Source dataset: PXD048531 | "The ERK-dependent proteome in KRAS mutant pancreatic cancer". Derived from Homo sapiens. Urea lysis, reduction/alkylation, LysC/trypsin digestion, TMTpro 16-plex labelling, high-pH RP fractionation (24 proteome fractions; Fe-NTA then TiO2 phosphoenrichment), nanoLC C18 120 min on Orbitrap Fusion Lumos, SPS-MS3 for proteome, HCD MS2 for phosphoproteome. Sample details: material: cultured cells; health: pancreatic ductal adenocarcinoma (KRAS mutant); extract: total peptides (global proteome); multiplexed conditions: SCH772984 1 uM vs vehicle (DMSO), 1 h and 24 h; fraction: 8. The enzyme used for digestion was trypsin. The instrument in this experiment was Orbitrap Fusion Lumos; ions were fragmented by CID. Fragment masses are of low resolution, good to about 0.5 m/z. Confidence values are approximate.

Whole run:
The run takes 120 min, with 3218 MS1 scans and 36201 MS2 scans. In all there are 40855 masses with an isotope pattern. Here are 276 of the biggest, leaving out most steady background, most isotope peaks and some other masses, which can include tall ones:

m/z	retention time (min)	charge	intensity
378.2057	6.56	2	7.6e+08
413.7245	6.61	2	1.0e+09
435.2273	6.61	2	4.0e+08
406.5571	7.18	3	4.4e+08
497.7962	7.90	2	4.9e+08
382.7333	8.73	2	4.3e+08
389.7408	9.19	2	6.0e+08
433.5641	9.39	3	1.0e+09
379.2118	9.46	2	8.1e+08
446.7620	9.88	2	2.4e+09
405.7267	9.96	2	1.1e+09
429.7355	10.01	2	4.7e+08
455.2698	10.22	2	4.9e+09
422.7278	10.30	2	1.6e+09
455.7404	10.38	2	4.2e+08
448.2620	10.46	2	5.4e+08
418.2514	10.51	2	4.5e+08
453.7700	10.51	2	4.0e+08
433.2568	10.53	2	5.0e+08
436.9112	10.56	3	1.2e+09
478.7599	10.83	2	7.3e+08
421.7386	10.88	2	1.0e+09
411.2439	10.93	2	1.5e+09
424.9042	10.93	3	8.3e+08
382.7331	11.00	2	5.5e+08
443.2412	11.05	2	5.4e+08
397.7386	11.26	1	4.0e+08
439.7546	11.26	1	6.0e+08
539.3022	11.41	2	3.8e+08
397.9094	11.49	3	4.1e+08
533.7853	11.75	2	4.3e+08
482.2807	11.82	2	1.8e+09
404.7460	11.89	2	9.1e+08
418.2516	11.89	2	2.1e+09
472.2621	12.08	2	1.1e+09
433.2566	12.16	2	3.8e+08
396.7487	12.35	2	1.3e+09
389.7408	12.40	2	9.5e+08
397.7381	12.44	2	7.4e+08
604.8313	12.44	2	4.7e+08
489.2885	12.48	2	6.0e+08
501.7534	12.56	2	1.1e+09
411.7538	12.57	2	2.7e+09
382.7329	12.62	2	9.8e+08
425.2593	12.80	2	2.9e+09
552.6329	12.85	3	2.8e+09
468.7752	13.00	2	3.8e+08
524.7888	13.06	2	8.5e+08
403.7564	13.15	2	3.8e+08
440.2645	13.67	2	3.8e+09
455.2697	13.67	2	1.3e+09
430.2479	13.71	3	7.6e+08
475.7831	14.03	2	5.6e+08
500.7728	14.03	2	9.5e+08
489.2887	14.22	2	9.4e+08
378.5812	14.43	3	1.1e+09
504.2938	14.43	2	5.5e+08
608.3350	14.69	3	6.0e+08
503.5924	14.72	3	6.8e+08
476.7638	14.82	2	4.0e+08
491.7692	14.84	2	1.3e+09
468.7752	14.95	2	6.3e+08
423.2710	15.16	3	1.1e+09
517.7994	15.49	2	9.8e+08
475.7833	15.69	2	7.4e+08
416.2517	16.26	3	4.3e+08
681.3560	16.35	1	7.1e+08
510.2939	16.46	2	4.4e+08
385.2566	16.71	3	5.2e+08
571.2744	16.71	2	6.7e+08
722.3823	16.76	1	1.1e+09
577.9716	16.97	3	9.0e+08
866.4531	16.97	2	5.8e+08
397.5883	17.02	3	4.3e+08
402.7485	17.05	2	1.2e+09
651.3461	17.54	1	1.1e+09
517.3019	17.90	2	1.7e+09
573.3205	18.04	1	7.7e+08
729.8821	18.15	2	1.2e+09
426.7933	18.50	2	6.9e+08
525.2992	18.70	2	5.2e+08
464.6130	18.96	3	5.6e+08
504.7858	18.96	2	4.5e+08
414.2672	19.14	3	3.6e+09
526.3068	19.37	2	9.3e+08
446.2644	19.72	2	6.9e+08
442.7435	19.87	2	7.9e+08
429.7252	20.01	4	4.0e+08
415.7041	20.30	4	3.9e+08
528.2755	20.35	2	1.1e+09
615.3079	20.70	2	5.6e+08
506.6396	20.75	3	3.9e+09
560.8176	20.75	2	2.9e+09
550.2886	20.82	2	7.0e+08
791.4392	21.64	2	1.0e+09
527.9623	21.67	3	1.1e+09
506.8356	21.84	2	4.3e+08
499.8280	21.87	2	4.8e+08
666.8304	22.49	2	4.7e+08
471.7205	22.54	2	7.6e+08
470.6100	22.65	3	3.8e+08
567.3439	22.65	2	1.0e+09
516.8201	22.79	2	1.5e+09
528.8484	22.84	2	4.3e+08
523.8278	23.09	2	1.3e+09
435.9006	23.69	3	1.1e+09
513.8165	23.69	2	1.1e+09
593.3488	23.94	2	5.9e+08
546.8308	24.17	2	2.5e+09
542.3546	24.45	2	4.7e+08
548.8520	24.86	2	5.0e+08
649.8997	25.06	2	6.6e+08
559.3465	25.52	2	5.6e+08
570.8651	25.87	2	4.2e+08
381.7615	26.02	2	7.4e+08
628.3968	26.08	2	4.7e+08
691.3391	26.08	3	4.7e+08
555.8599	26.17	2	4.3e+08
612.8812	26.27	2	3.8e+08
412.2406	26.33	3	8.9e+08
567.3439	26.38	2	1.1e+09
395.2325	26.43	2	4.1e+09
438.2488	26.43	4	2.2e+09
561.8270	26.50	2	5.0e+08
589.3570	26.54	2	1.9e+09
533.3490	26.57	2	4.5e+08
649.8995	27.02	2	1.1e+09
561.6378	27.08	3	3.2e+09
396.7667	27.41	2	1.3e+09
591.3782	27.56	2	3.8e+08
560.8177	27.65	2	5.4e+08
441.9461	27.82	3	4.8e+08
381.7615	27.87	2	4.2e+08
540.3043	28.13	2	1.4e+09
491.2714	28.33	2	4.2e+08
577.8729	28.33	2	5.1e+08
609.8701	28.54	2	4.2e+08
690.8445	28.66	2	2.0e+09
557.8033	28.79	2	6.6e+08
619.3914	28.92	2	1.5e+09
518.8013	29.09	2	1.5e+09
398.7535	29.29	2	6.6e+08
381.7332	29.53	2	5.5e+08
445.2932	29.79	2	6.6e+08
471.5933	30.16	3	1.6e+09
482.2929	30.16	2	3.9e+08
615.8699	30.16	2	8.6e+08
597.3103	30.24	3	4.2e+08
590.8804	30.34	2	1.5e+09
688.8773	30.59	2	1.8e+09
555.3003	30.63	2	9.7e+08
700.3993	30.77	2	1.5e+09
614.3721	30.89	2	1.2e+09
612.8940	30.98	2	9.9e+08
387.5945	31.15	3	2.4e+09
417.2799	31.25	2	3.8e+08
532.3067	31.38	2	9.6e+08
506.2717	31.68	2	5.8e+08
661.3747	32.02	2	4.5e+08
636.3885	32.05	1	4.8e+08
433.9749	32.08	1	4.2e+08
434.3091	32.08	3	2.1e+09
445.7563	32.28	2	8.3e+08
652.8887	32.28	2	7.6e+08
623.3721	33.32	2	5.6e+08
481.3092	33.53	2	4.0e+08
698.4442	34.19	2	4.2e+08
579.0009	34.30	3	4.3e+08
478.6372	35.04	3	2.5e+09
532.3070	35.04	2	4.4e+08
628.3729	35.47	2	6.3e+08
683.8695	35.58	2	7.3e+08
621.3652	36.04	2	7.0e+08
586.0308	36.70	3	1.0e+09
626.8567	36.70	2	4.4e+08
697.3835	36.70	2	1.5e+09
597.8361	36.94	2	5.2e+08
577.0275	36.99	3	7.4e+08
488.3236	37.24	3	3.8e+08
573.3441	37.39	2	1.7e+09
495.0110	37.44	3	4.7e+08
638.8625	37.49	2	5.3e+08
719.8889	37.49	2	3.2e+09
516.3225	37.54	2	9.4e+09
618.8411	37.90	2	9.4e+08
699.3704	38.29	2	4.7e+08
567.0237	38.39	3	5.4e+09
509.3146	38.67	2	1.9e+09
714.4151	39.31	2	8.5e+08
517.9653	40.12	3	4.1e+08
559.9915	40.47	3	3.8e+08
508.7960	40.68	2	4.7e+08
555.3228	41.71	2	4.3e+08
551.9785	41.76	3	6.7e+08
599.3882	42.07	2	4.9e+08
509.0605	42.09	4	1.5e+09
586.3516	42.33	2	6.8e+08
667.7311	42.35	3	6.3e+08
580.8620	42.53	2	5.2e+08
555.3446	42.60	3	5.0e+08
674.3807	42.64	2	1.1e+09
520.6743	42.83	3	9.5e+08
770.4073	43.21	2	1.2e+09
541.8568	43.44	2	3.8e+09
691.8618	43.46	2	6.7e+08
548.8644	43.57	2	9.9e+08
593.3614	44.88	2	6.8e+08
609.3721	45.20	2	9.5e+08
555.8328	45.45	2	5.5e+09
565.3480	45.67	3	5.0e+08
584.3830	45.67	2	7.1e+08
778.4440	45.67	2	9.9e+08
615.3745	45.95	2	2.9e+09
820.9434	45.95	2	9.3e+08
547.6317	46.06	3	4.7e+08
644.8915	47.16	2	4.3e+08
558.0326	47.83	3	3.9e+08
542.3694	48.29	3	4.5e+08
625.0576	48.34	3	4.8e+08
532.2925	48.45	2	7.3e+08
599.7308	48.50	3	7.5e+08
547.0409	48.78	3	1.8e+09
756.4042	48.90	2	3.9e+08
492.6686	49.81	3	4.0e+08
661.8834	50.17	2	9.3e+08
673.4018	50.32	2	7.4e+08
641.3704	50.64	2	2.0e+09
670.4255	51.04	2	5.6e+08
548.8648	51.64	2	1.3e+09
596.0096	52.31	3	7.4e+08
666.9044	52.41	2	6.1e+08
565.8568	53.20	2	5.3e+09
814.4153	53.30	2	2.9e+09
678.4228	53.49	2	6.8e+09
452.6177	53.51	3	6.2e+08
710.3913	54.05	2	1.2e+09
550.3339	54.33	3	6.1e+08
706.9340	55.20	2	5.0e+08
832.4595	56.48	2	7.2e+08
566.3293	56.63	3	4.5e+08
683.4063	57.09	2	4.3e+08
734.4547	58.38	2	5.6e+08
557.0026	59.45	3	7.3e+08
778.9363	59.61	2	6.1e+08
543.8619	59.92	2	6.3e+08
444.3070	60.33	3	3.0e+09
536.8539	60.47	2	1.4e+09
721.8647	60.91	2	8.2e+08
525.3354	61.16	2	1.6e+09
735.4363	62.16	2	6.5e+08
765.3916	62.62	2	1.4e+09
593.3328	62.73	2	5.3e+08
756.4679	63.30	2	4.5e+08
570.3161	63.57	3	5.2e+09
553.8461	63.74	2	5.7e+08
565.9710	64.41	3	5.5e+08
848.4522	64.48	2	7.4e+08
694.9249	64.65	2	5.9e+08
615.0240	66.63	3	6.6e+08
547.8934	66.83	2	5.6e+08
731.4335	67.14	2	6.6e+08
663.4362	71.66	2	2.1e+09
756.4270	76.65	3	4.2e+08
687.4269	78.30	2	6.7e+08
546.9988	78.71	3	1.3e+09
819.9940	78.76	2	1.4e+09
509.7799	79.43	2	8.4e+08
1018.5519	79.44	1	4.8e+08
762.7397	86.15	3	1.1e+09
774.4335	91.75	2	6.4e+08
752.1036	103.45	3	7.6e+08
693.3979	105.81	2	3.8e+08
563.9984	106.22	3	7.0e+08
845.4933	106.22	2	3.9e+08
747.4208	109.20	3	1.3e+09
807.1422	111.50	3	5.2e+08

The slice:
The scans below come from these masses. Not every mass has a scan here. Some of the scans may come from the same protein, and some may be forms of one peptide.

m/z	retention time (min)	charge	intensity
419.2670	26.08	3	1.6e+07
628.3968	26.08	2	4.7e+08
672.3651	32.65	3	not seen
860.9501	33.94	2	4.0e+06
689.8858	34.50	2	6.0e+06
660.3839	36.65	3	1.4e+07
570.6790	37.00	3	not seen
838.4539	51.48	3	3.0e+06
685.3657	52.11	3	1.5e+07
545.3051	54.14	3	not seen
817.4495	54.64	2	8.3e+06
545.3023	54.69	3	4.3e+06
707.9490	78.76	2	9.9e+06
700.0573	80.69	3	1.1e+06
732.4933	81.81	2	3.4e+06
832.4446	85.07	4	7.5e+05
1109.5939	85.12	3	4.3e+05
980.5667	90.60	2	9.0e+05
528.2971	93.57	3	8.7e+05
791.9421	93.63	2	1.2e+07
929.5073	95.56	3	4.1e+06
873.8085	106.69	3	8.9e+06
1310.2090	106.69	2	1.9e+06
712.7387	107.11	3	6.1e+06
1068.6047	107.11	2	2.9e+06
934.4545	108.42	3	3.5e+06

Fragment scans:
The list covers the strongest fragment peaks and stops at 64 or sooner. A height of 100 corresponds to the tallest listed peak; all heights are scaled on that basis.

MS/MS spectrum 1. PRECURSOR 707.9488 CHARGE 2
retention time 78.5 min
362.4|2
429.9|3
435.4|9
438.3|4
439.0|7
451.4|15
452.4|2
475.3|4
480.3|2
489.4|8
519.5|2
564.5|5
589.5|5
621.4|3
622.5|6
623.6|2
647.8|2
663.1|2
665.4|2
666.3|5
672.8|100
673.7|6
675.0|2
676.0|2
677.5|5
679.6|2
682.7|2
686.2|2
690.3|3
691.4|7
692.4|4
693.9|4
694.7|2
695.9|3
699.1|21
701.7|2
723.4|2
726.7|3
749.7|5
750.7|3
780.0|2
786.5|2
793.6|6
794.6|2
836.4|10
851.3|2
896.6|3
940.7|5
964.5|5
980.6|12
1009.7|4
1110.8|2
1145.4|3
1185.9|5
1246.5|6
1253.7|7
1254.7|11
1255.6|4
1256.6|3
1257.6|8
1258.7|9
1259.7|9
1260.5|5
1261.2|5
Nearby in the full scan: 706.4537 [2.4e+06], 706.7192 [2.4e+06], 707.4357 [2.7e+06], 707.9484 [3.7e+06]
What each peak is:
| m/z | ion |
|---|---|
| 451.4 | y1 |
| 564.5 | y2 |
| 621.4 | y3 |
| 793.6 | y5 |
| 940.7 | y6 |
| 475.3 | b2 |
| 622.5 | b3 |
| 699.1 | precursor-18^2 |
| 452.4 | y1+i |
| 623.6 | b3+i |
Candidate sequences:
* [TMTpro]-GIFTAGLK[TMTpro] (85%)
* [TMTpro]-TLFGQLK[TMTpro] (15%)
From: Isoform 3 of Phosphatidate cytidylyltransferase, mitochondrial (TAMM41, Q96BW9-3)

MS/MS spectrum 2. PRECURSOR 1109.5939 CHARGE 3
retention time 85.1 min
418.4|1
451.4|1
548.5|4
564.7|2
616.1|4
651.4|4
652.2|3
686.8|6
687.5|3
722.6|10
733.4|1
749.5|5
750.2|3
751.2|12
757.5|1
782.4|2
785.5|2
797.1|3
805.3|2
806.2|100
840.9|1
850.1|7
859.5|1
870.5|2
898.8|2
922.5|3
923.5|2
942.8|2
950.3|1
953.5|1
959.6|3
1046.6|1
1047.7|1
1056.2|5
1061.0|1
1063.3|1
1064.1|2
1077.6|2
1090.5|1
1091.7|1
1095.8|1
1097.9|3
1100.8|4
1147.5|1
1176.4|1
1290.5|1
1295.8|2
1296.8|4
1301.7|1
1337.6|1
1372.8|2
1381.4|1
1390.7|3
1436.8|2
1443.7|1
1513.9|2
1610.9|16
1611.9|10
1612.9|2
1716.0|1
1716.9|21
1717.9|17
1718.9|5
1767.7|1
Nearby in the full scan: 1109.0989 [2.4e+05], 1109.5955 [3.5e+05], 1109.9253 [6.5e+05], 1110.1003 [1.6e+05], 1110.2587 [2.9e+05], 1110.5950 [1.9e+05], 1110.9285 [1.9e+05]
What each peak is:
| m/z | ion |
|---|---|
| 548.5 | y2 |
| 959.6 | y6 |
| 1610.9 | y13 |
| 806.2 | y13^2 |
| 749.5 | b4 |
| 722.6 | b13^2 |
| 751.2 | b14^2 |
| 1716.9 | b16 |
| 850.1 | b16-18^2 |
| 1611.9 | y13+i |
| 1717.9 | b16+i |
Candidate sequences:
* [TMTpro]-LLSMPGAQGAAAAGSEPPPATTSPEGQPK[TMTpro] (99%)
From: Histone-lysine N-methyltransferase EHMT2 (EHMT2, Q96KQ7)

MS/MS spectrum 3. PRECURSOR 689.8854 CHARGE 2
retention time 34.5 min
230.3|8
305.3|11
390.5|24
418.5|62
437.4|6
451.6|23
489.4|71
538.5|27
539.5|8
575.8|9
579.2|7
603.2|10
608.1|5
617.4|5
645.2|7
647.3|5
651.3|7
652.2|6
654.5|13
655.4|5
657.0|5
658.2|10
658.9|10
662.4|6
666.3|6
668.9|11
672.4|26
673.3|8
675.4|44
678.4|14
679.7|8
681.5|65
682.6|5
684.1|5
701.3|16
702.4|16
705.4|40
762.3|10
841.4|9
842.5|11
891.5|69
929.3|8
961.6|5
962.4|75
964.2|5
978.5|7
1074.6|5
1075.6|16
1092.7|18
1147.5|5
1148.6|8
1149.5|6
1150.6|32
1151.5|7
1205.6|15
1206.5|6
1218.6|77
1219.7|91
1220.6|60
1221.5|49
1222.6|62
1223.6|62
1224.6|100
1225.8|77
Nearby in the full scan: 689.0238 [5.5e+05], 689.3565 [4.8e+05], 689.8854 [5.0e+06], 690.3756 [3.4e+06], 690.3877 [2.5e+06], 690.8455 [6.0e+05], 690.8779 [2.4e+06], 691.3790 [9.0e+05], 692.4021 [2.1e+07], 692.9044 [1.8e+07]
What each peak is:
| m/z | ion |
|---|---|
| 451.6 | y1 |
| 538.5 | y2 |
| 701.3 | y3 |
| 579.2 | b3 |
| 678.4 | b4 |
| 841.4 | b5 |
| 539.5 | y2+i |
Candidate sequences:
* [TMTpro]-GGC[Carbamidomethyl]VYSK[TMTpro] (90%)
From: Histone-lysine N-methyltransferase EHMT2 (EHMT2, Q96KQ7)

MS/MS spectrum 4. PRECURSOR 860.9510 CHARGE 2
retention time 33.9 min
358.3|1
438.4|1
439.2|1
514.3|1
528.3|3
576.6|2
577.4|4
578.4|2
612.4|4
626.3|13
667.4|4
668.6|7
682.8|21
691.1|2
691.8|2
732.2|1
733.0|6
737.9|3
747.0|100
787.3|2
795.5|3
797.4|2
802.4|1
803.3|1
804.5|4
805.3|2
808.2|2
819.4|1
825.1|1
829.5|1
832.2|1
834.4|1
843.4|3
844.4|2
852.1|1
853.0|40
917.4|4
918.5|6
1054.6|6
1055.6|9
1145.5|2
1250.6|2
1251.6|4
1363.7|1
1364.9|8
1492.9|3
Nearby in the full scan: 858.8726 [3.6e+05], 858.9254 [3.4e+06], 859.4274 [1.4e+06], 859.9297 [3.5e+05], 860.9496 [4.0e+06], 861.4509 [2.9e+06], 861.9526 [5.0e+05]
What each peak is:
| m/z | ion |
|---|---|
| 667.4 | y6 |
| 804.5 | y7 |
| 577.4 | b3 |
| 917.4 | b6 |
| 1054.6 | b7 |
| 576.6 | b8^2 |
| 626.3 | b9^2 |
| 1363.7 | b10 |
| 682.8 | b10^2 |
| 578.4 | b3+i |
Candidate sequences:
* [TMTpro]-SANPQDHPVIQPN (99%)
From: Choline dehydrogenase, mitochondrial (CHDH, Q8NE62)

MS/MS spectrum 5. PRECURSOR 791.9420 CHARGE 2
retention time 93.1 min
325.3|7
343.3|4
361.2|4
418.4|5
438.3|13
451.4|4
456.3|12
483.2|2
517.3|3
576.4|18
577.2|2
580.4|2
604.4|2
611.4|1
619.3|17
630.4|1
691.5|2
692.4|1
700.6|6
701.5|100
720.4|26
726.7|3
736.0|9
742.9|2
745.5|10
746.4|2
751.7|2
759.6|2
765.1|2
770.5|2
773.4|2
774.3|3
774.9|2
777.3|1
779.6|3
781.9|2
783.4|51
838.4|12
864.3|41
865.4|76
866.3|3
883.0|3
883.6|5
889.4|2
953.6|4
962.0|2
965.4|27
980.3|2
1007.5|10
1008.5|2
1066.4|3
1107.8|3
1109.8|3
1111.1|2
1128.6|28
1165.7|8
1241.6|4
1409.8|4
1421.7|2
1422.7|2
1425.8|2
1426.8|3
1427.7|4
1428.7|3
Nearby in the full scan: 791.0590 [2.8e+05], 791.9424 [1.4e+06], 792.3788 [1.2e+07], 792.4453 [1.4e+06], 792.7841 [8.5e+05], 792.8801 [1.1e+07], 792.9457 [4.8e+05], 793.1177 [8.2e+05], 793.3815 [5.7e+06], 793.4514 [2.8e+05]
What each peak is:
| m/z | ion |
|---|---|
| 576.4 | y5 |
| 838.4 | y7 |
| 953.6 | y8 |
| 1066.4 | y9 |
| 1165.7 | y10 |
| 418.4 | b1 |
| 517.3 | b2 |
| 745.5 | b4 |
| 1007.5 | b6 |
| 783.4 | precursor-18^2 |
| 577.2 | y5+i |
| 746.4 | b4+i |
| 1008.5 | b6+i |
Candidate sequences:
* [TMTpro]-IVIDFDSINSR (99%)
From: Deoxycytidylate deaminase (DCTD, P32321)

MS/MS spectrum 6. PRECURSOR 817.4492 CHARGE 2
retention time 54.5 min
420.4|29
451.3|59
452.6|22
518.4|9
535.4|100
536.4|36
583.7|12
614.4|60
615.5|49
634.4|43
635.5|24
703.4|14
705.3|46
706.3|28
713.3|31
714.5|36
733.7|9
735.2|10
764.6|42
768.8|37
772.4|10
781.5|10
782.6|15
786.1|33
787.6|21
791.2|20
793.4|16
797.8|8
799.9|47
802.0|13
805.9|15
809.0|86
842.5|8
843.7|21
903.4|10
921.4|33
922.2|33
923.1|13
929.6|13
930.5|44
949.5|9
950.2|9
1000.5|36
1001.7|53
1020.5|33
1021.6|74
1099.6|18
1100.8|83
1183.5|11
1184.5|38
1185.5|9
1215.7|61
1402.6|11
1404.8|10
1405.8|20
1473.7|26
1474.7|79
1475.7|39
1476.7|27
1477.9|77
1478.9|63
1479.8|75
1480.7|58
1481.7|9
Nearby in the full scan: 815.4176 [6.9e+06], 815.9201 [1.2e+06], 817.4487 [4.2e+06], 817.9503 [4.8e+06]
What each peak is:
| m/z | ion |
|---|---|
| 451.3 | y1 |
| 614.4 | y2 |
| 713.3 | y3 |
| 842.5 | y4 |
| 929.6 | y5 |
| 1000.5 | y6 |
| 1099.6 | y7 |
| 535.4 | b2 |
| 634.4 | b3 |
| 705.3 | b4 |
| 921.4 | b6 |
| 1020.5 | b7 |
| 1183.5 | b8 |
| 903.4 | b6-18 |
| 536.4 | b2+i |
Candidate sequences:
* [TMTpro]-DDVASEVYK[TMTpro] (99%)
From: GPI-anchor transamidase component PIGS (PIGS, Q96S52)

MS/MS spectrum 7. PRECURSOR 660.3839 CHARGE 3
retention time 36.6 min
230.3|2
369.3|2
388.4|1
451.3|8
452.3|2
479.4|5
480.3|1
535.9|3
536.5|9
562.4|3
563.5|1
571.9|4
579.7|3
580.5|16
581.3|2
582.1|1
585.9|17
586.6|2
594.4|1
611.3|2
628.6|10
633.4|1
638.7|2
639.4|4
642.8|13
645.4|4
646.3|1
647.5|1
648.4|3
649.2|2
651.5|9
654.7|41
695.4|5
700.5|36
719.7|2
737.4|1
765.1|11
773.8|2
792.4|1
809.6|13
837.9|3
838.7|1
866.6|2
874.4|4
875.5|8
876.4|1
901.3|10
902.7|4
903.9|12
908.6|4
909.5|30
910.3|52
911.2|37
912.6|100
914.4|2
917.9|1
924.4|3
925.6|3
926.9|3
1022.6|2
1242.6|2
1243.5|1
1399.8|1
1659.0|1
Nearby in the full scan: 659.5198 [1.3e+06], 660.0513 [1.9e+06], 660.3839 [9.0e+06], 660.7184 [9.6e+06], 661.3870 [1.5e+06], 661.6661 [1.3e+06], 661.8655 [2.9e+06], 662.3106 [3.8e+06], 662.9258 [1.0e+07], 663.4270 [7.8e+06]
What each peak is:
| m/z | ion |
|---|---|
| 451.3 | y1 |
| 580.5 | y2 |
| 695.4 | y3 |
| 809.6 | y4 |
| 908.6 | y5 |
| 1022.6 | y6 |
| 1242.6 | y8 |
| 369.3 | b1^2 |
| 479.4 | b3^2 |
| 536.5 | b4^2 |
| 585.9 | b5^2 |
| 642.8 | b6^2 |
| 700.5 | b7^2 |
| 765.1 | b8^2 |
| 562.4 | y2-18 |
| 654.7 | precursor-18^3 |
| 452.3 | y1+i |
| 581.3 | y2+i |
| 1243.5 | y8+i |
Candidate sequences:
* [TMTpro]-K[TMTpro]GYNVNDEK[TMTpro] (99%)
From: Brain acid soluble protein 1 (BASP1, P80723)

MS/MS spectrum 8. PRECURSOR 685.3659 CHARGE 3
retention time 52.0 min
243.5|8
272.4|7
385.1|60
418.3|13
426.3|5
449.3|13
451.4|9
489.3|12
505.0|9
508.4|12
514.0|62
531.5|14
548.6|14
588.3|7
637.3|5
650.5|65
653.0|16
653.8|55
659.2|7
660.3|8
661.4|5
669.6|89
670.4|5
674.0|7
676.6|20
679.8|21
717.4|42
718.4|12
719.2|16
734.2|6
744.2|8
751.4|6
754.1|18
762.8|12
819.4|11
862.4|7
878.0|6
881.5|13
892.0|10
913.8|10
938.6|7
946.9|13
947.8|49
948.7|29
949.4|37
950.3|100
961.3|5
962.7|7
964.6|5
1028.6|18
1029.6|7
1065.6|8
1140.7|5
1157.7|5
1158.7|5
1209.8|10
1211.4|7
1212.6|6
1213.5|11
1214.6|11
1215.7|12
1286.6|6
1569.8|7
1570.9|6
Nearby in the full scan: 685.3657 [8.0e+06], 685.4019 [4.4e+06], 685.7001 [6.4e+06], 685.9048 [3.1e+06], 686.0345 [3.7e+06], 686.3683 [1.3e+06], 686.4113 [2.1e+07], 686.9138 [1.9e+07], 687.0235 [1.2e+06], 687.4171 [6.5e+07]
What each peak is:
| m/z | ion |
|---|---|
| 272.4 | y2 |
| 243.5 | y4^2 |
| 385.1 | y7^2 |
| 449.3 | y8^2 |
| 514.0 | y9^2 |
| 669.6 | y12^2 |
| 734.2 | y13^2 |
| 762.8 | y14^2 |
| 819.4 | y15^2 |
| 418.3 | b1 |
| 531.5 | b2 |
| 588.3 | b3 |
| 717.4 | b4 |
| 913.8 | b6 |
| 1028.6 | b7 |
| 1157.7 | b8 |
| 1286.6 | b9 |
| 1569.8 | b12 |
| 892.0 | b14^2 |
| 751.4 | y7-17 |
| 505.0 | y9-18^2 |
| 660.3 | y12-18^2 |
| 679.8 | precursor-18^3 |
| 718.4 | b4+i |
| 1029.6 | b7+i |
| 1158.7 | b8+i |
| 1570.9 | b12+i |
Candidate sequences:
* [TMTpro]-LLGEPVDEEGPEGRPR (99%)
From: EP300-interacting inhibitor of differentiation 2 (EID2, Q8N6I1)

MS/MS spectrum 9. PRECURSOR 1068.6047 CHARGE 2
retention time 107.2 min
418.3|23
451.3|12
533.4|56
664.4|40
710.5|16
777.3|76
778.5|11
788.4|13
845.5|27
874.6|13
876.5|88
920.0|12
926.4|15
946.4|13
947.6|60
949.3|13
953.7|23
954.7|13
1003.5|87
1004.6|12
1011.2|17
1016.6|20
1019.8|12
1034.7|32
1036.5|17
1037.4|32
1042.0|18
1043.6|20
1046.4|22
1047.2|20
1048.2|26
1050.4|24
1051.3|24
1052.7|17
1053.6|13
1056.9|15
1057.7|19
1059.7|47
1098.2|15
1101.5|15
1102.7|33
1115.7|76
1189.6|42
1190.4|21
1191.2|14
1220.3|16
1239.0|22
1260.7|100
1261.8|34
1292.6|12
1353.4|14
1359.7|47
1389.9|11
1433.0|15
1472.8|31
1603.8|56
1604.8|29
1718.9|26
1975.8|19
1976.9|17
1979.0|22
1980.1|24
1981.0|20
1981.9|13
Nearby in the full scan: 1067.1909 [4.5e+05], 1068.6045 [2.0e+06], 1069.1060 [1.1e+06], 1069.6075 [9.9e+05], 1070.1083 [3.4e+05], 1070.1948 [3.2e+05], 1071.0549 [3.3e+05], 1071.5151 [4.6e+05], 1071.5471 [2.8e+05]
What each peak is:
| m/z | ion |
|---|---|
| 788.4 | y8 |
| 845.5 | y9 |
| 946.4 | y10 |
| 1003.5 | y11 |
| 1102.7 | y12 |
| 1189.6 | y13 |
| 1260.7 | y14 |
| 1359.7 | y15 |
| 1472.8 | y16 |
| 1603.8 | y17 |
| 1718.9 | y18 |
| 418.3 | b1 |
| 533.4 | b2 |
| 664.4 | b3 |
| 777.3 | b4 |
| 876.5 | b5 |
| 947.6 | b6 |
| 1034.7 | b7 |
| 1016.6 | b7-18 |
| 1115.7 | b8-18 |
| 1059.7 | precursor-18^2 |
| 1004.6 | y11+i |
| 1261.8 | y14+i |
| 1604.8 | y17+i |
Candidate sequences:
* [TMTpro]-LDMLVASVGTGGTITGIAR (99%)
From: Cystathionine beta-synthase (CBS, P35520)

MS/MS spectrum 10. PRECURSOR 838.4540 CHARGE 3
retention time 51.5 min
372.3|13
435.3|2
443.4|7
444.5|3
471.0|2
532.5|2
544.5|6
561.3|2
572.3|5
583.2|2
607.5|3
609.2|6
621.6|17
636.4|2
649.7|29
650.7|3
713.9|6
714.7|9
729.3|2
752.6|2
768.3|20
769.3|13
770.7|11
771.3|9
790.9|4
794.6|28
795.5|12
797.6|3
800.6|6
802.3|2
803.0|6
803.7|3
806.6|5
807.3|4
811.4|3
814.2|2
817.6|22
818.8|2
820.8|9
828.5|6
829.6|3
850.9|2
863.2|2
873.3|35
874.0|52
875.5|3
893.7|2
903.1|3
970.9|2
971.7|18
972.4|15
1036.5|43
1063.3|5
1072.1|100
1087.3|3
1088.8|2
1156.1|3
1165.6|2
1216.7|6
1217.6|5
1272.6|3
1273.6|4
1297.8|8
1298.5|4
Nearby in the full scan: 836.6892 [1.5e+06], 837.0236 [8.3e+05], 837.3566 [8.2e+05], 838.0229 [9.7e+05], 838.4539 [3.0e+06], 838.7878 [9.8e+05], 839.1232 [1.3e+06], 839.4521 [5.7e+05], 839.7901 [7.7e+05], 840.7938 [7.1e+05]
What each peak is:
| m/z | ion |
|---|---|
| 372.3 | y4 |
| 443.4 | y5 |
| 572.3 | y6 |
| 768.3 | y8 |
| 1297.8 | y10 |
| 649.7 | y10^2 |
| 713.9 | y11^2 |
| 814.2 | y13^2 |
| 561.3 | b3 |
| 800.6 | b6 |
| 1216.7 | b10 |
| 873.3 | b12^2 |
| 971.7 | b14^2 |
| 1036.5 | b15^2 |
| 1072.1 | b16^2 |
| 444.5 | y5+i |
| 1217.6 | b10+i |
Candidate sequences:
* [TMTpro]-AQGPAASAEEPK[TMTpro]PVEAPAAN (99%)
From: Brain acid soluble protein 1 (BASP1, P80723)

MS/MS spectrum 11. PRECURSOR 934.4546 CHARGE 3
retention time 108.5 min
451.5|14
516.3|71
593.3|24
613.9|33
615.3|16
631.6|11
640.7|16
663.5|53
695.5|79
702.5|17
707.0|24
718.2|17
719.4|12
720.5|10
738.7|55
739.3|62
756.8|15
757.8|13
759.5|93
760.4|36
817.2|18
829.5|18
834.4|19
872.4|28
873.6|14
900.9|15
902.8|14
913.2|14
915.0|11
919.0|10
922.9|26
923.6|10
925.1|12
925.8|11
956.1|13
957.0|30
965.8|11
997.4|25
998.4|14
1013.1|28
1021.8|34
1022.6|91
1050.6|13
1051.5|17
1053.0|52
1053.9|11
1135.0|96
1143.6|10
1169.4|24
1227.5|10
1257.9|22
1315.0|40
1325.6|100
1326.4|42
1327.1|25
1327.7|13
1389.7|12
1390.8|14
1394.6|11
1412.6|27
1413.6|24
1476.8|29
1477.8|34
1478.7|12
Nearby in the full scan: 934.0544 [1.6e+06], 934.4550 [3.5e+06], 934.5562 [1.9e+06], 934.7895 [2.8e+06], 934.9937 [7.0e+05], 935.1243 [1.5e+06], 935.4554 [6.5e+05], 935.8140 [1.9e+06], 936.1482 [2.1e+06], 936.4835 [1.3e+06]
What each peak is:
| m/z | ion |
|---|---|
| 516.3 | y4 |
| 615.3 | y5 |
| 702.5 | y6 |
| 759.5 | y7 |
| 1389.7 | y12 |
| 695.5 | y12^2 |
| 1476.8 | y13 |
| 739.3 | y13^2 |
| 902.8 | y17^2 |
| 834.4 | b4 |
| 997.4 | b5 |
| 1169.4 | b7 |
| 613.9 | b8^2 |
| 1325.6 | b9 |
| 663.5 | b9^2 |
| 1412.6 | b10 |
| 1021.8 | b15^2 |
| 1050.6 | b16^2 |
| 1143.6 | b18^2 |
| 1257.9 | b20^2 |
| 1394.6 | b10-18 |
| 1013.1 | b15-18^2 |
| 872.4 | b13^2 or y8 |
| 760.4 | y7+i |
| 998.4 | b5+i |
| 1326.4 | b9+i |
| 1413.6 | b10+i |
Candidate sequences:
* [TMTpro]-WDNNYGDGVSPM[Oxidation]SWIGSVDILR (98%)
From: Protein-glutamine gamma-glutamyltransferase 2 (TGM2, P21980)

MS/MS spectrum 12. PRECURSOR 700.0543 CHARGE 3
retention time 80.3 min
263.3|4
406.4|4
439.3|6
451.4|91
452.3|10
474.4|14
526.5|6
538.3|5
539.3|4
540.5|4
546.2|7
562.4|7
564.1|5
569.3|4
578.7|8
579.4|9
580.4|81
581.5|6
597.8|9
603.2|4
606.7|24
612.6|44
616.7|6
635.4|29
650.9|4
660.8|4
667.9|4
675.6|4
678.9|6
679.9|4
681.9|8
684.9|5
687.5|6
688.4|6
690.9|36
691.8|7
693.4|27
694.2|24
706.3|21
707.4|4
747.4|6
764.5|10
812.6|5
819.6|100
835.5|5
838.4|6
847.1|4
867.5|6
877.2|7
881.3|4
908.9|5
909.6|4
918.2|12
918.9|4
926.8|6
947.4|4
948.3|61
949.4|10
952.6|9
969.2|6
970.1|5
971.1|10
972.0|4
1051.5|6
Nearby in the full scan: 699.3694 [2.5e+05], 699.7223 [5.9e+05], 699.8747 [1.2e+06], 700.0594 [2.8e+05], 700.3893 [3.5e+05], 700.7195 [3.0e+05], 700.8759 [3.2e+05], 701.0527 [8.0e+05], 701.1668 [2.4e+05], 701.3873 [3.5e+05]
What each peak is:
| m/z | ion |
|---|---|
| 474.4 | y4 |
| 838.4 | y7 |
| 952.6 | y8 |
| 1051.5 | y9 |
| 451.4 | y12^3 |
| 406.4 | b1 |
| 747.4 | b4 |
| 947.4 | b6 |
| 812.6 | b12^2 |
| 706.3 | y6-18 |
Candidate sequences:
* [TMTpro]-TPLMEAVVNNHLEVAR selected as M+1 (99%)
From: Histone-lysine N-methyltransferase EHMT2 (EHMT2, Q96KQ7)

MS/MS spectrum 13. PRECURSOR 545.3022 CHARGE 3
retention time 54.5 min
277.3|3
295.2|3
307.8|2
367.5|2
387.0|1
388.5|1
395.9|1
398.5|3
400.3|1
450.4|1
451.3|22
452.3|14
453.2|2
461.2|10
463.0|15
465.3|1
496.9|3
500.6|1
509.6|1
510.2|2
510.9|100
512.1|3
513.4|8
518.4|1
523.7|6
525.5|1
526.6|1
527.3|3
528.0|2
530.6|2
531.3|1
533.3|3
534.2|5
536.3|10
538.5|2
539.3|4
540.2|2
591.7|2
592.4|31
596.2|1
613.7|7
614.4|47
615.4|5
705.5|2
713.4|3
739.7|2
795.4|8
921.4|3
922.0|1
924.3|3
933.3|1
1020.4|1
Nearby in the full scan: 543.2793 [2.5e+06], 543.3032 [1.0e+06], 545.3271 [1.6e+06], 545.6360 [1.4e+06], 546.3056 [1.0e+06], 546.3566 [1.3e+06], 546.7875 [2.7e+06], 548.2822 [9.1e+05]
Same neutral mass as scan 6, in a different charge state and at about the same time. Shared peaks include scan 6's b6, y1, y2 and y3.
What each peak is:
| m/z | ion |
|---|---|
| 451.3 | y1 |
| 614.4 | y2 |
| 713.4 | y3 |
| 921.4 | b6 |
| 461.2 | b6^2 |
| 510.9 | b7^2 |
| 592.4 | b8^2 |
| 539.3 | precursor-18^3 |
| 615.4 | y2+i |
Candidate sequences:
* [TMTpro]-DDVASEVYK[TMTpro] (99%)
From: GPI-anchor transamidase component PIGS (PIGS, Q96S52)

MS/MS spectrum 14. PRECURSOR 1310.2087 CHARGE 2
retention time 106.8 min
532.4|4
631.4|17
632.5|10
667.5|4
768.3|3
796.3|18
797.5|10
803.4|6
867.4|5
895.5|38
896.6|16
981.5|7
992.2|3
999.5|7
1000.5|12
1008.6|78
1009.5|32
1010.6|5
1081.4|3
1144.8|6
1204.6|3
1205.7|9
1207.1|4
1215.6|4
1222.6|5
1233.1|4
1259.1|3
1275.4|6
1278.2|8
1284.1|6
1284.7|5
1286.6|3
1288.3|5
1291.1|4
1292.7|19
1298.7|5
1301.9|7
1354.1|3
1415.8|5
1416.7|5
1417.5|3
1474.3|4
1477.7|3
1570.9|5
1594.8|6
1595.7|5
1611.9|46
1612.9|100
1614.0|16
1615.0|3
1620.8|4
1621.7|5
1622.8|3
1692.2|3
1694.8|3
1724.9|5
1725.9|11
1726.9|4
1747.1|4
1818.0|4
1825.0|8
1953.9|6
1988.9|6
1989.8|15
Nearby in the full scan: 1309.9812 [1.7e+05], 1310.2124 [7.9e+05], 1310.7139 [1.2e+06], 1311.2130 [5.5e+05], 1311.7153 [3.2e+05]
What each peak is:
| m/z | ion |
|---|---|
| 532.4 | y4 |
| 631.4 | y5 |
| 803.4 | y7 |
| 999.5 | y9 |
| 1415.8 | y14 |
| 1611.9 | y16 |
| 1724.9 | y17 |
| 667.5 | b3 |
| 796.3 | b4 |
| 895.5 | b5 |
| 1008.6 | b6 |
| 1204.6 | b8 |
| 1620.8 | b13 |
| 1988.9 | b17 |
| 981.5 | y9-18 |
| 1284.7 | y13-17 |
| 1594.8 | y16-17 |
| 797.5 | b4+i |
| 896.6 | b5+i |
| 1009.5 | b6+i |
| 1416.7 | y14+i |
| 1595.7 | y16-17+i |
| 1621.7 | b13+i |
Candidate sequences:
* [TMTpro]-NTFEVIPVNSAGSPVGDVPFIR (90%)
From: Disco-interacting protein 2 homolog B (DIP2B, Q9P265)

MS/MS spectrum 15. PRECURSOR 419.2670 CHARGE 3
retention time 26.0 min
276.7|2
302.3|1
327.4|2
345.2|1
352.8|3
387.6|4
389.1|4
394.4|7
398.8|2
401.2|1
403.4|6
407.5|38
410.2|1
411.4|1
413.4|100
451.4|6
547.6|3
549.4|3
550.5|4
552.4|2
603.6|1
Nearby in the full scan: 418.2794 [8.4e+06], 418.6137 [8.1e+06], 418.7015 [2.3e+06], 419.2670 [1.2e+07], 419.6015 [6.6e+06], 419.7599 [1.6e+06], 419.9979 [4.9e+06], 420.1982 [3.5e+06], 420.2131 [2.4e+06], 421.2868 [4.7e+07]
What each peak is:
| m/z | ion |
|---|---|
| 451.4 | y1 |
| 552.4 | y2 |
| 327.4 | y3^2 |
| 352.8 | b5^2 |
| 403.4 | b6^2 |
| 394.4 | b6-18^2 |
| 413.4 | precursor-18^3 |
Candidate sequences:
* [TMTpro]-GLGATTK[TMTpro] (95%)
From: Kinesin-like protein KIFC1 (KIFC1, Q9BW19)

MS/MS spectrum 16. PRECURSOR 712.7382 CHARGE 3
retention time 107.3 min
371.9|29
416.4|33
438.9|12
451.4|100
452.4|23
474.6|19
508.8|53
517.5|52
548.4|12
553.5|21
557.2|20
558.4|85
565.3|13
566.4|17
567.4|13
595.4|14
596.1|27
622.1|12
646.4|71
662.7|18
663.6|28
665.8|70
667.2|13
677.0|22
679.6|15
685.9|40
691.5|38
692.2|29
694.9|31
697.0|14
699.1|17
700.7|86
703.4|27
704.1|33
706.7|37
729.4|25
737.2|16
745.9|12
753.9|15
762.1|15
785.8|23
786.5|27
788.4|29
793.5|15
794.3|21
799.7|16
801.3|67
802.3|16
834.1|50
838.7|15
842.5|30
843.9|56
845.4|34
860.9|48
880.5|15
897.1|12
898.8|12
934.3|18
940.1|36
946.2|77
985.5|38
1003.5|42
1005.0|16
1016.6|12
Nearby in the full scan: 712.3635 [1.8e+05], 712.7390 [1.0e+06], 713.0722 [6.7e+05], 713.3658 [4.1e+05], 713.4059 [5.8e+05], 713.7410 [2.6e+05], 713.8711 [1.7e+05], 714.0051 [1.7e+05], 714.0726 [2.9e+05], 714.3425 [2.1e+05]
The same neutral mass as scan 9, in a different charge state and at about the same time. The peaks in common include scan 9's y8, y9 and y11.
What each peak is:
| m/z | ion |
|---|---|
| 416.4 | y4 |
| 517.5 | y5 |
| 788.4 | y8 |
| 845.4 | y9 |
| 1003.5 | y11 |
| 595.4 | y13^2 |
| 737.2 | y16^2 |
| 596.1 | b9^2 |
| 646.4 | b10^2 |
| 703.4 | b12^2 |
| 753.9 | b13^2 |
| 860.9 | b15^2 |
| 946.2 | b17^2 |
| 1016.6 | b7-18 |
Candidate sequences:
* [TMTpro]-LDMLVASVGTGGTITGIAR (99%)
From: Cystathionine beta-synthase (CBS, P35520)

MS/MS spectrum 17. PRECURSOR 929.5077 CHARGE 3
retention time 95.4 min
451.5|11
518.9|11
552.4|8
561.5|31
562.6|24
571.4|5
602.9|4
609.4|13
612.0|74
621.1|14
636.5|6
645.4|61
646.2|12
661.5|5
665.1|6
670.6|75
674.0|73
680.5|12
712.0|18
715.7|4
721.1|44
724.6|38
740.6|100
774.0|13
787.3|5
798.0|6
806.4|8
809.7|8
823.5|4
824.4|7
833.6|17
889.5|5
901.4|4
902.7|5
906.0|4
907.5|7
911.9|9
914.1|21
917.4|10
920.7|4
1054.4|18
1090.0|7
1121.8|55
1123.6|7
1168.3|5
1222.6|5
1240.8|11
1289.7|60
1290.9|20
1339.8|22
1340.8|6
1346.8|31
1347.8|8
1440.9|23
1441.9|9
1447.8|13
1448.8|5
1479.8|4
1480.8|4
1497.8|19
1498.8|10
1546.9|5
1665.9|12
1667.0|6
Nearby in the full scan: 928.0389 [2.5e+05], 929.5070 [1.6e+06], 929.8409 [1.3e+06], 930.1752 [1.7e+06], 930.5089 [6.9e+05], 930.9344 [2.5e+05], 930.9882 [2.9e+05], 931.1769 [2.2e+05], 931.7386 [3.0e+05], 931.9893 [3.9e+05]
What each peak is:
| m/z | ion |
|---|---|
| 451.5 | y1 |
| 552.4 | y2 |
| 609.4 | y3 |
| 680.5 | y4 |
| 809.7 | y5 |
| 1121.8 | y8 |
| 561.5 | y8^2 |
| 1289.7 | y10 |
| 645.4 | y10^2 |
| 1346.8 | y11 |
| 674.0 | y11^2 |
| 1447.8 | y12 |
| 724.6 | y12^2 |
| 1546.9 | y13 |
| 774.0 | y13^2 |
| 823.5 | y14^2 |
| 806.4 | b5 |
| 907.5 | b6 |
| 1240.8 | b9 |
| 621.1 | b9^2 |
| 1339.8 | b10 |
| 670.6 | b10^2 |
| 1440.9 | b11 |
| 721.1 | b11^2 |
| 1497.8 | b12 |
| 798.0 | b13^2 |
| 1665.9 | b14 |
| 833.6 | b14^2 |
| 1054.4 | b18^2 |
| 889.5 | b6-18 |
| 1123.6 | b8-18 |
| 712.0 | b11-18^2 |
| 1479.8 | b12-18 |
| 740.6 | b12-18^2 |
| 824.4 | b14-18^2 |
| 1290.9 | y10+i |
| 1340.8 | b10+i |
| 1347.8 | y11+i |
| 1441.9 | b11+i |
| 1448.8 | y12+i |
| 1480.8 | b12-18+i |
| 1498.8 | b12+i |
| 1667.0 | b14+i |
Candidate sequences:
* [TMTpro]-SVDSLTFSVVTGPAPSQEAGTK[TMTpro] (99%)
From: Protein-glutamine gamma-glutamyltransferase 2 (TGM2, P21980)

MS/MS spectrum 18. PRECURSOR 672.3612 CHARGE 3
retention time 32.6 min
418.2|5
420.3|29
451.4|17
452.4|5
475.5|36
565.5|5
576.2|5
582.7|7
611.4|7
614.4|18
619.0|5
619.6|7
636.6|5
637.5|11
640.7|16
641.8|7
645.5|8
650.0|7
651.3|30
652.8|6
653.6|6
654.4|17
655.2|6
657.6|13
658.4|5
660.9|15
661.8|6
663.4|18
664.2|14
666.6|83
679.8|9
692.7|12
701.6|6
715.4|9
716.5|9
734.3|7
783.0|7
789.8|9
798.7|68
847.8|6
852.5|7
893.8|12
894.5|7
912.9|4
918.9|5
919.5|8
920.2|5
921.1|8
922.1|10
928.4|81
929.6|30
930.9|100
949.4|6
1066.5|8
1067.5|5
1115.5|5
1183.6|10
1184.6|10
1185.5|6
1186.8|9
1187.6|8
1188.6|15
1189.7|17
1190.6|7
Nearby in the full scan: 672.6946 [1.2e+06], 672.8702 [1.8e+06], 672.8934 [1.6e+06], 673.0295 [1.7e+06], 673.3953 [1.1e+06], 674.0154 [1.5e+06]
What each peak is:
| m/z | ion |
|---|---|
| 451.4 | y1 |
| 614.4 | y2 |
| 715.4 | y3 |
| 852.5 | y4 |
| 798.7 | y10^2 |
| 420.3 | b1 |
| 949.4 | b5 |
| 475.5 | b5^2 |
| 651.3 | b8^2 |
| 701.6 | b9^2 |
| 783.0 | b10^2 |
| 666.6 | precursor-18^3 |
| 452.4 | y1+i |
Candidate sequences:
* [TMTpro]-DEREDITHTYK[TMTpro] (99%)
From: Protein-glutamine gamma-glutamyltransferase 2 (TGM2, P21980)

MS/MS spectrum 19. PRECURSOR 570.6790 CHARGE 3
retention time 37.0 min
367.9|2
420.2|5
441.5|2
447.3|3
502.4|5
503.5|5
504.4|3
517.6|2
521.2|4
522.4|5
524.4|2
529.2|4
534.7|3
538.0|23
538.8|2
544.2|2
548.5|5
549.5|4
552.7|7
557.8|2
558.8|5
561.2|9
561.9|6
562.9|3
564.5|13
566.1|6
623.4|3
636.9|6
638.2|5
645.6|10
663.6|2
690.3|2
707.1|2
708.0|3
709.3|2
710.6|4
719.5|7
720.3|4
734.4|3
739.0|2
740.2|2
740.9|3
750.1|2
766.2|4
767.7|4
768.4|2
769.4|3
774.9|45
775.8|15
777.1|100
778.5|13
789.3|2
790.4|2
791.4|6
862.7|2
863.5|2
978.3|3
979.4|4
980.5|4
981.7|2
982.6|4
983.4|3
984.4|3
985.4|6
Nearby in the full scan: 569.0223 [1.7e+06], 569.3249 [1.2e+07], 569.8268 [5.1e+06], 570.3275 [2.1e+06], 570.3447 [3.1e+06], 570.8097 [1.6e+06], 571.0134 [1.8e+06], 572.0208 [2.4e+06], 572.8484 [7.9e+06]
What each peak is:
| m/z | ion |
|---|---|
| 564.5 | y2 |
| 645.6 | y3-18 or b3-18 |
Candidate sequences:
* [TMTpro]-C[Carbamidomethyl]VVVGNGGVLK[TMTpro] (40%)
* [TMTpro]-DGSVAIASK[TMTpro]PR selected as M+1 (25%)
From: Type 2 lactosamine alpha-2,3-sialyltransferase (ST3GAL6, Q9Y274), if the peptide is right

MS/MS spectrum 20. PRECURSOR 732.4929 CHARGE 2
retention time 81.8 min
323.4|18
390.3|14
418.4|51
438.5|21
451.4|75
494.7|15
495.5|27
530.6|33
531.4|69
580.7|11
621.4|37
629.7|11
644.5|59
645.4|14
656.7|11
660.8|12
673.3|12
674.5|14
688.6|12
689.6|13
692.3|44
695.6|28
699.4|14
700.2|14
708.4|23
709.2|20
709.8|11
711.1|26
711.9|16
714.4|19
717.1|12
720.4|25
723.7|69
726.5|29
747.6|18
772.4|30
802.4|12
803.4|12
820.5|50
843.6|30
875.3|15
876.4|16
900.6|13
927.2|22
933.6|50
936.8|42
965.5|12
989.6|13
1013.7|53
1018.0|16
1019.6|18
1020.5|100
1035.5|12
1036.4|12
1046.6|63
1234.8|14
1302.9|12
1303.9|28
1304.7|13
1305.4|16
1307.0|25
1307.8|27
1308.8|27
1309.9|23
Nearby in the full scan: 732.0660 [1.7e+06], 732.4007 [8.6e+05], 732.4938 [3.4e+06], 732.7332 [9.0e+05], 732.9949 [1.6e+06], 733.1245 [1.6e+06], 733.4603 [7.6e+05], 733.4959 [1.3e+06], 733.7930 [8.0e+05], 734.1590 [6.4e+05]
What each peak is:
| m/z | ion |
|---|---|
| 451.4 | y1 |
| 621.4 | y3 |
| 692.3 | y4 |
| 820.5 | y5 |
| 933.6 | y6 |
| 1046.6 | y7 |
| 418.4 | b1 |
| 531.4 | b2 |
| 644.5 | b3 |
| 843.6 | b5 |
| 900.6 | b6 |
| 1013.7 | b7 |
| 390.3 | a1 |
| 723.7 | precursor-18^2 |
| 645.4 | b3+i |
Candidate sequences:
* [TMTpro]-LIIQAGIK[TMTpro] (99%)
From: Deoxycytidylate deaminase (DCTD, P32321)

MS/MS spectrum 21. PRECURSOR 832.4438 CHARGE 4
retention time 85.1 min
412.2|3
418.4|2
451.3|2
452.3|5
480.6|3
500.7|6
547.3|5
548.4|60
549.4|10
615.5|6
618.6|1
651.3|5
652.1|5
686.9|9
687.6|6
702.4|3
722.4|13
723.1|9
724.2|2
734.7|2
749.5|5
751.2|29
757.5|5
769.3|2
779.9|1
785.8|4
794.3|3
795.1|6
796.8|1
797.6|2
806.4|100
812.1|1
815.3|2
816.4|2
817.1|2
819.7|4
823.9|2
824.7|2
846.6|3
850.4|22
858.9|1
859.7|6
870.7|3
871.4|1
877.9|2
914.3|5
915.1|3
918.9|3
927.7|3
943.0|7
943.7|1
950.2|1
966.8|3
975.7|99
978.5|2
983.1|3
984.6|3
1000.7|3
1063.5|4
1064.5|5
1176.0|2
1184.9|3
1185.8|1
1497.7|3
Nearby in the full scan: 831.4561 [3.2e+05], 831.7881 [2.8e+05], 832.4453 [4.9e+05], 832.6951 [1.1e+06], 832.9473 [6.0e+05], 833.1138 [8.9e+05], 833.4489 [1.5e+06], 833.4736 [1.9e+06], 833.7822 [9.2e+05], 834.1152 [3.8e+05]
Same neutral mass as scan 2, in a different charge state and at about the same time. Shared peaks include scan 2's b4, b13^2, b14^2, y2 and y13^2.
What each peak is:
| m/z | ion |
|---|---|
| 548.4 | y2 |
| 757.5 | y12^2 |
| 806.4 | y13^2 |
| 870.7 | y14^2 |
| 914.3 | y15^2 |
| 749.5 | b4 |
| 846.6 | b5 |
| 686.9 | b12^2 |
| 722.4 | b13^2 |
| 751.2 | b14^2 |
| 850.4 | b16-18^2 or b16-17^2 |
| 549.4 | y2+i |
Candidate sequences:
* [TMTpro]-LLSMPGAQGAAAAGSEPPPATTSPEGQPK[TMTpro] (90%)
From: Histone-lysine N-methyltransferase EHMT2 (EHMT2, Q96KQ7)

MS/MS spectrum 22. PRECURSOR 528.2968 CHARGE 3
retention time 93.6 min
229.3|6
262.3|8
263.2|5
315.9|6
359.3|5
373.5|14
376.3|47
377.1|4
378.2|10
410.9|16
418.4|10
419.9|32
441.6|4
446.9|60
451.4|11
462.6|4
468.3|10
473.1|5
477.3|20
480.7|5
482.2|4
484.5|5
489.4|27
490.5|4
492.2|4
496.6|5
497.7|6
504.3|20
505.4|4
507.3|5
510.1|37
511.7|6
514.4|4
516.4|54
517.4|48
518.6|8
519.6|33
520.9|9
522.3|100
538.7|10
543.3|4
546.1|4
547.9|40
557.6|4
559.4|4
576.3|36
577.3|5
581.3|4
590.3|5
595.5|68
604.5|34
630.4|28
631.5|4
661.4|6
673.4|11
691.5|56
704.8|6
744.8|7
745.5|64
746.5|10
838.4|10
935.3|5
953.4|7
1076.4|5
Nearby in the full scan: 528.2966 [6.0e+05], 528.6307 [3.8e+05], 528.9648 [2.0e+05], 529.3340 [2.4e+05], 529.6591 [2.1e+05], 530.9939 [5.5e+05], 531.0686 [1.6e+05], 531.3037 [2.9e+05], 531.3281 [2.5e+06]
The same neutral mass as scan 5, at another charge. Shared peaks include scan 5's b1, b4, y5, y7 and y8.
What each peak is:
| m/z | ion |
|---|---|
| 262.3 | y2 |
| 376.3 | y3 |
| 576.3 | y5 |
| 691.5 | y6 |
| 838.4 | y7 |
| 419.9 | y7^2 |
| 953.4 | y8 |
| 477.3 | y8^2 |
| 418.4 | b1 |
| 630.4 | b3 |
| 745.5 | b4 |
| 373.5 | b4^2 |
| 446.9 | b5^2 |
| 504.3 | b6^2 |
| 547.9 | b7^2 |
| 604.5 | b8^2 |
| 661.4 | b9^2 |
| 359.3 | y3-17 |
| 673.4 | y6-18 |
| 410.9 | y7-18^2 |
| 468.3 | y8-18^2 |
| 538.7 | b7-18^2 |
| 595.5 | b8-18^2 |
| 489.4 | y4 or a2 |
| 522.3 | precursor-18^3 |
| 377.1 | y3+i |
| 577.3 | y5+i |
| 631.5 | b3+i |
| 746.5 | b4+i |
Candidate sequences:
* [TMTpro]-IVIDFDSINSR (99%)
From: Deoxycytidylate deaminase (DCTD, P32321)

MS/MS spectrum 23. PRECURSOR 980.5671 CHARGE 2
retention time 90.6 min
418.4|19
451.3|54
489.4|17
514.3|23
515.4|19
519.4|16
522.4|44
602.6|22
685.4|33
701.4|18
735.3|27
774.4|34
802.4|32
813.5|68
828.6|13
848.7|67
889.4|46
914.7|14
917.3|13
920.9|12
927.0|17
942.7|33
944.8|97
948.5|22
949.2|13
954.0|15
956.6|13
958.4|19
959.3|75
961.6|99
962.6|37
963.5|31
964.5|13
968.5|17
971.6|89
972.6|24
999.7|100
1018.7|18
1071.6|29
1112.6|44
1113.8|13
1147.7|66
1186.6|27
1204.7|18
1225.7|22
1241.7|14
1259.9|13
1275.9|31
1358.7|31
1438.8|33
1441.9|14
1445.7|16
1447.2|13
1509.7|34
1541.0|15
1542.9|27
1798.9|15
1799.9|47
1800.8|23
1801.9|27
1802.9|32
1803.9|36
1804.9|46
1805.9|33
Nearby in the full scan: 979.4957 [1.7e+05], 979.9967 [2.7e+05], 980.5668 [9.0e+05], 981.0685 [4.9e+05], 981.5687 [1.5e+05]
What each peak is:
| m/z | ion |
|---|---|
| 451.3 | y1 |
| 522.4 | y2 |
| 685.4 | y3 |
| 813.5 | y5 |
| 942.7 | y6 |
| 999.7 | y7 |
| 1112.6 | y8 |
| 1225.7 | y9 |
| 1441.9 | y11 |
| 1542.9 | y12 |
| 418.4 | b1 |
| 519.4 | b2 |
| 735.3 | b4 |
| 848.7 | b5 |
| 961.6 | b6 |
| 1018.7 | b7 |
| 1147.7 | b8 |
| 1204.7 | b9 |
| 1275.9 | b10 |
| 1438.8 | b11 |
| 1509.7 | b12 |
| 1186.6 | b9-18 |
| 971.6 | precursor-18^2 |
| 962.6 | b6+i |
| 1113.8 | y8+i |
Candidate sequences:
* [TMTpro]-LTSELLGEGAYAK[TMTpro] (99%)
From: MAP kinase-interacting serine/threonine-protein kinase 1 (MKNK1, Q9BUB5)

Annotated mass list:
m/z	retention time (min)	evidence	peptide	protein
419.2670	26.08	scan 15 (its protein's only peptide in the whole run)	[TMTpro]-GLGATTK[TMTpro]	KIFC1 (rests on one peptide)
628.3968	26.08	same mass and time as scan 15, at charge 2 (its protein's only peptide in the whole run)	[TMTpro]-GLGATTK[TMTpro]	KIFC1 (rests on one peptide)
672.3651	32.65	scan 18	[TMTpro]-DEREDITHTYK[TMTpro]	TGM2
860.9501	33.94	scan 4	[TMTpro]-SANPQDHPVIQPN	CHDH
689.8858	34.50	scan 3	[TMTpro]-GGC[Carbamidomethyl]VYSK[TMTpro]	EHMT2
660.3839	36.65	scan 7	[TMTpro]-K[TMTpro]GYNVNDEK[TMTpro]	BASP1
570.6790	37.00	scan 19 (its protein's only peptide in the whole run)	[TMTpro]-C[Carbamidomethyl]VVVGNGGVLK[TMTpro] (only a guess)	ST3GAL6, if the peptide is right (rests on one peptide)
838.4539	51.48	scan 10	[TMTpro]-AQGPAASAEEPK[TMTpro]PVEAPAAN	BASP1
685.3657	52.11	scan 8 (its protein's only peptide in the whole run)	[TMTpro]-LLGEPVDEEGPEGRPR	EID2 (rests on one peptide)
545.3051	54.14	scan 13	[TMTpro]-DDVASEVYK[TMTpro]	PIGS
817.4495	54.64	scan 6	[TMTpro]-DDVASEVYK[TMTpro]	PIGS
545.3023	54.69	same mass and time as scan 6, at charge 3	[TMTpro]-DDVASEVYK[TMTpro]	PIGS
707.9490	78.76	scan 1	[TMTpro]-GIFTAGLK[TMTpro]	TAMM41
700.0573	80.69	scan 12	[TMTpro]-TPLMEAVVNNHLEVAR selected as M+1	EHMT2
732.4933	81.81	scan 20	[TMTpro]-LIIQAGIK[TMTpro]	DCTD
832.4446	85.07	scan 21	[TMTpro]-LLSMPGAQGAAAAGSEPPPATTSPEGQPK[TMTpro]	EHMT2
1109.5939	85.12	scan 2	[TMTpro]-LLSMPGAQGAAAAGSEPPPATTSPEGQPK[TMTpro]	EHMT2
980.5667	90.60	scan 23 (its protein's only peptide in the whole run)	[TMTpro]-LTSELLGEGAYAK[TMTpro]	MKNK1 (rests on one peptide)
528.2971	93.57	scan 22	[TMTpro]-IVIDFDSINSR	DCTD
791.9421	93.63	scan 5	[TMTpro]-IVIDFDSINSR	DCTD
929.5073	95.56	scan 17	[TMTpro]-SVDSLTFSVVTGPAPSQEAGTK[TMTpro]	TGM2
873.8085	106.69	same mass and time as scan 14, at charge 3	[TMTpro]-NTFEVIPVNSAGSPVGDVPFIR	DIP2B
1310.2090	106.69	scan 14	[TMTpro]-NTFEVIPVNSAGSPVGDVPFIR	DIP2B
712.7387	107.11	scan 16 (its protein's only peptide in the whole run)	[TMTpro]-LDMLVASVGTGGTITGIAR	CBS (rests on one peptide)
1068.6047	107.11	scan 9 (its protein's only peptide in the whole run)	[TMTpro]-LDMLVASVGTGGTITGIAR	CBS (rests on one peptide)
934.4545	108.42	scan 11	[TMTpro]-WDNNYGDGVSPM[Oxidation]SWIGSVDILR	TGM2

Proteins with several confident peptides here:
- Scans 2, 3, 12 and 21: 3 peptides of Histone-lysine N-methyltransferase EHMT2 (EHMT2, Q96KQ7). These scans cover residues 151-179, 720-735 and 741-747 of its 1210 residues.
- Scans 5, 20 and 22: 2 peptides of Deoxycytidylate deaminase (DCTD, P32321). These scans cover residues 116-123 and 162-172 of its 178 residues.
- Scans 7 and 10: 2 peptides of Brain acid soluble protein 1 (BASP1, P80723). These scans cover residues 10-18 and 199-218 of its 227 residues.
- Scans 11, 17 and 18: 3 peptides of Protein-glutamine gamma-glutamyltransferase 2 (TGM2, P21980). These scans cover residues 53-74, 241-262 and 434-444 of its 687 residues.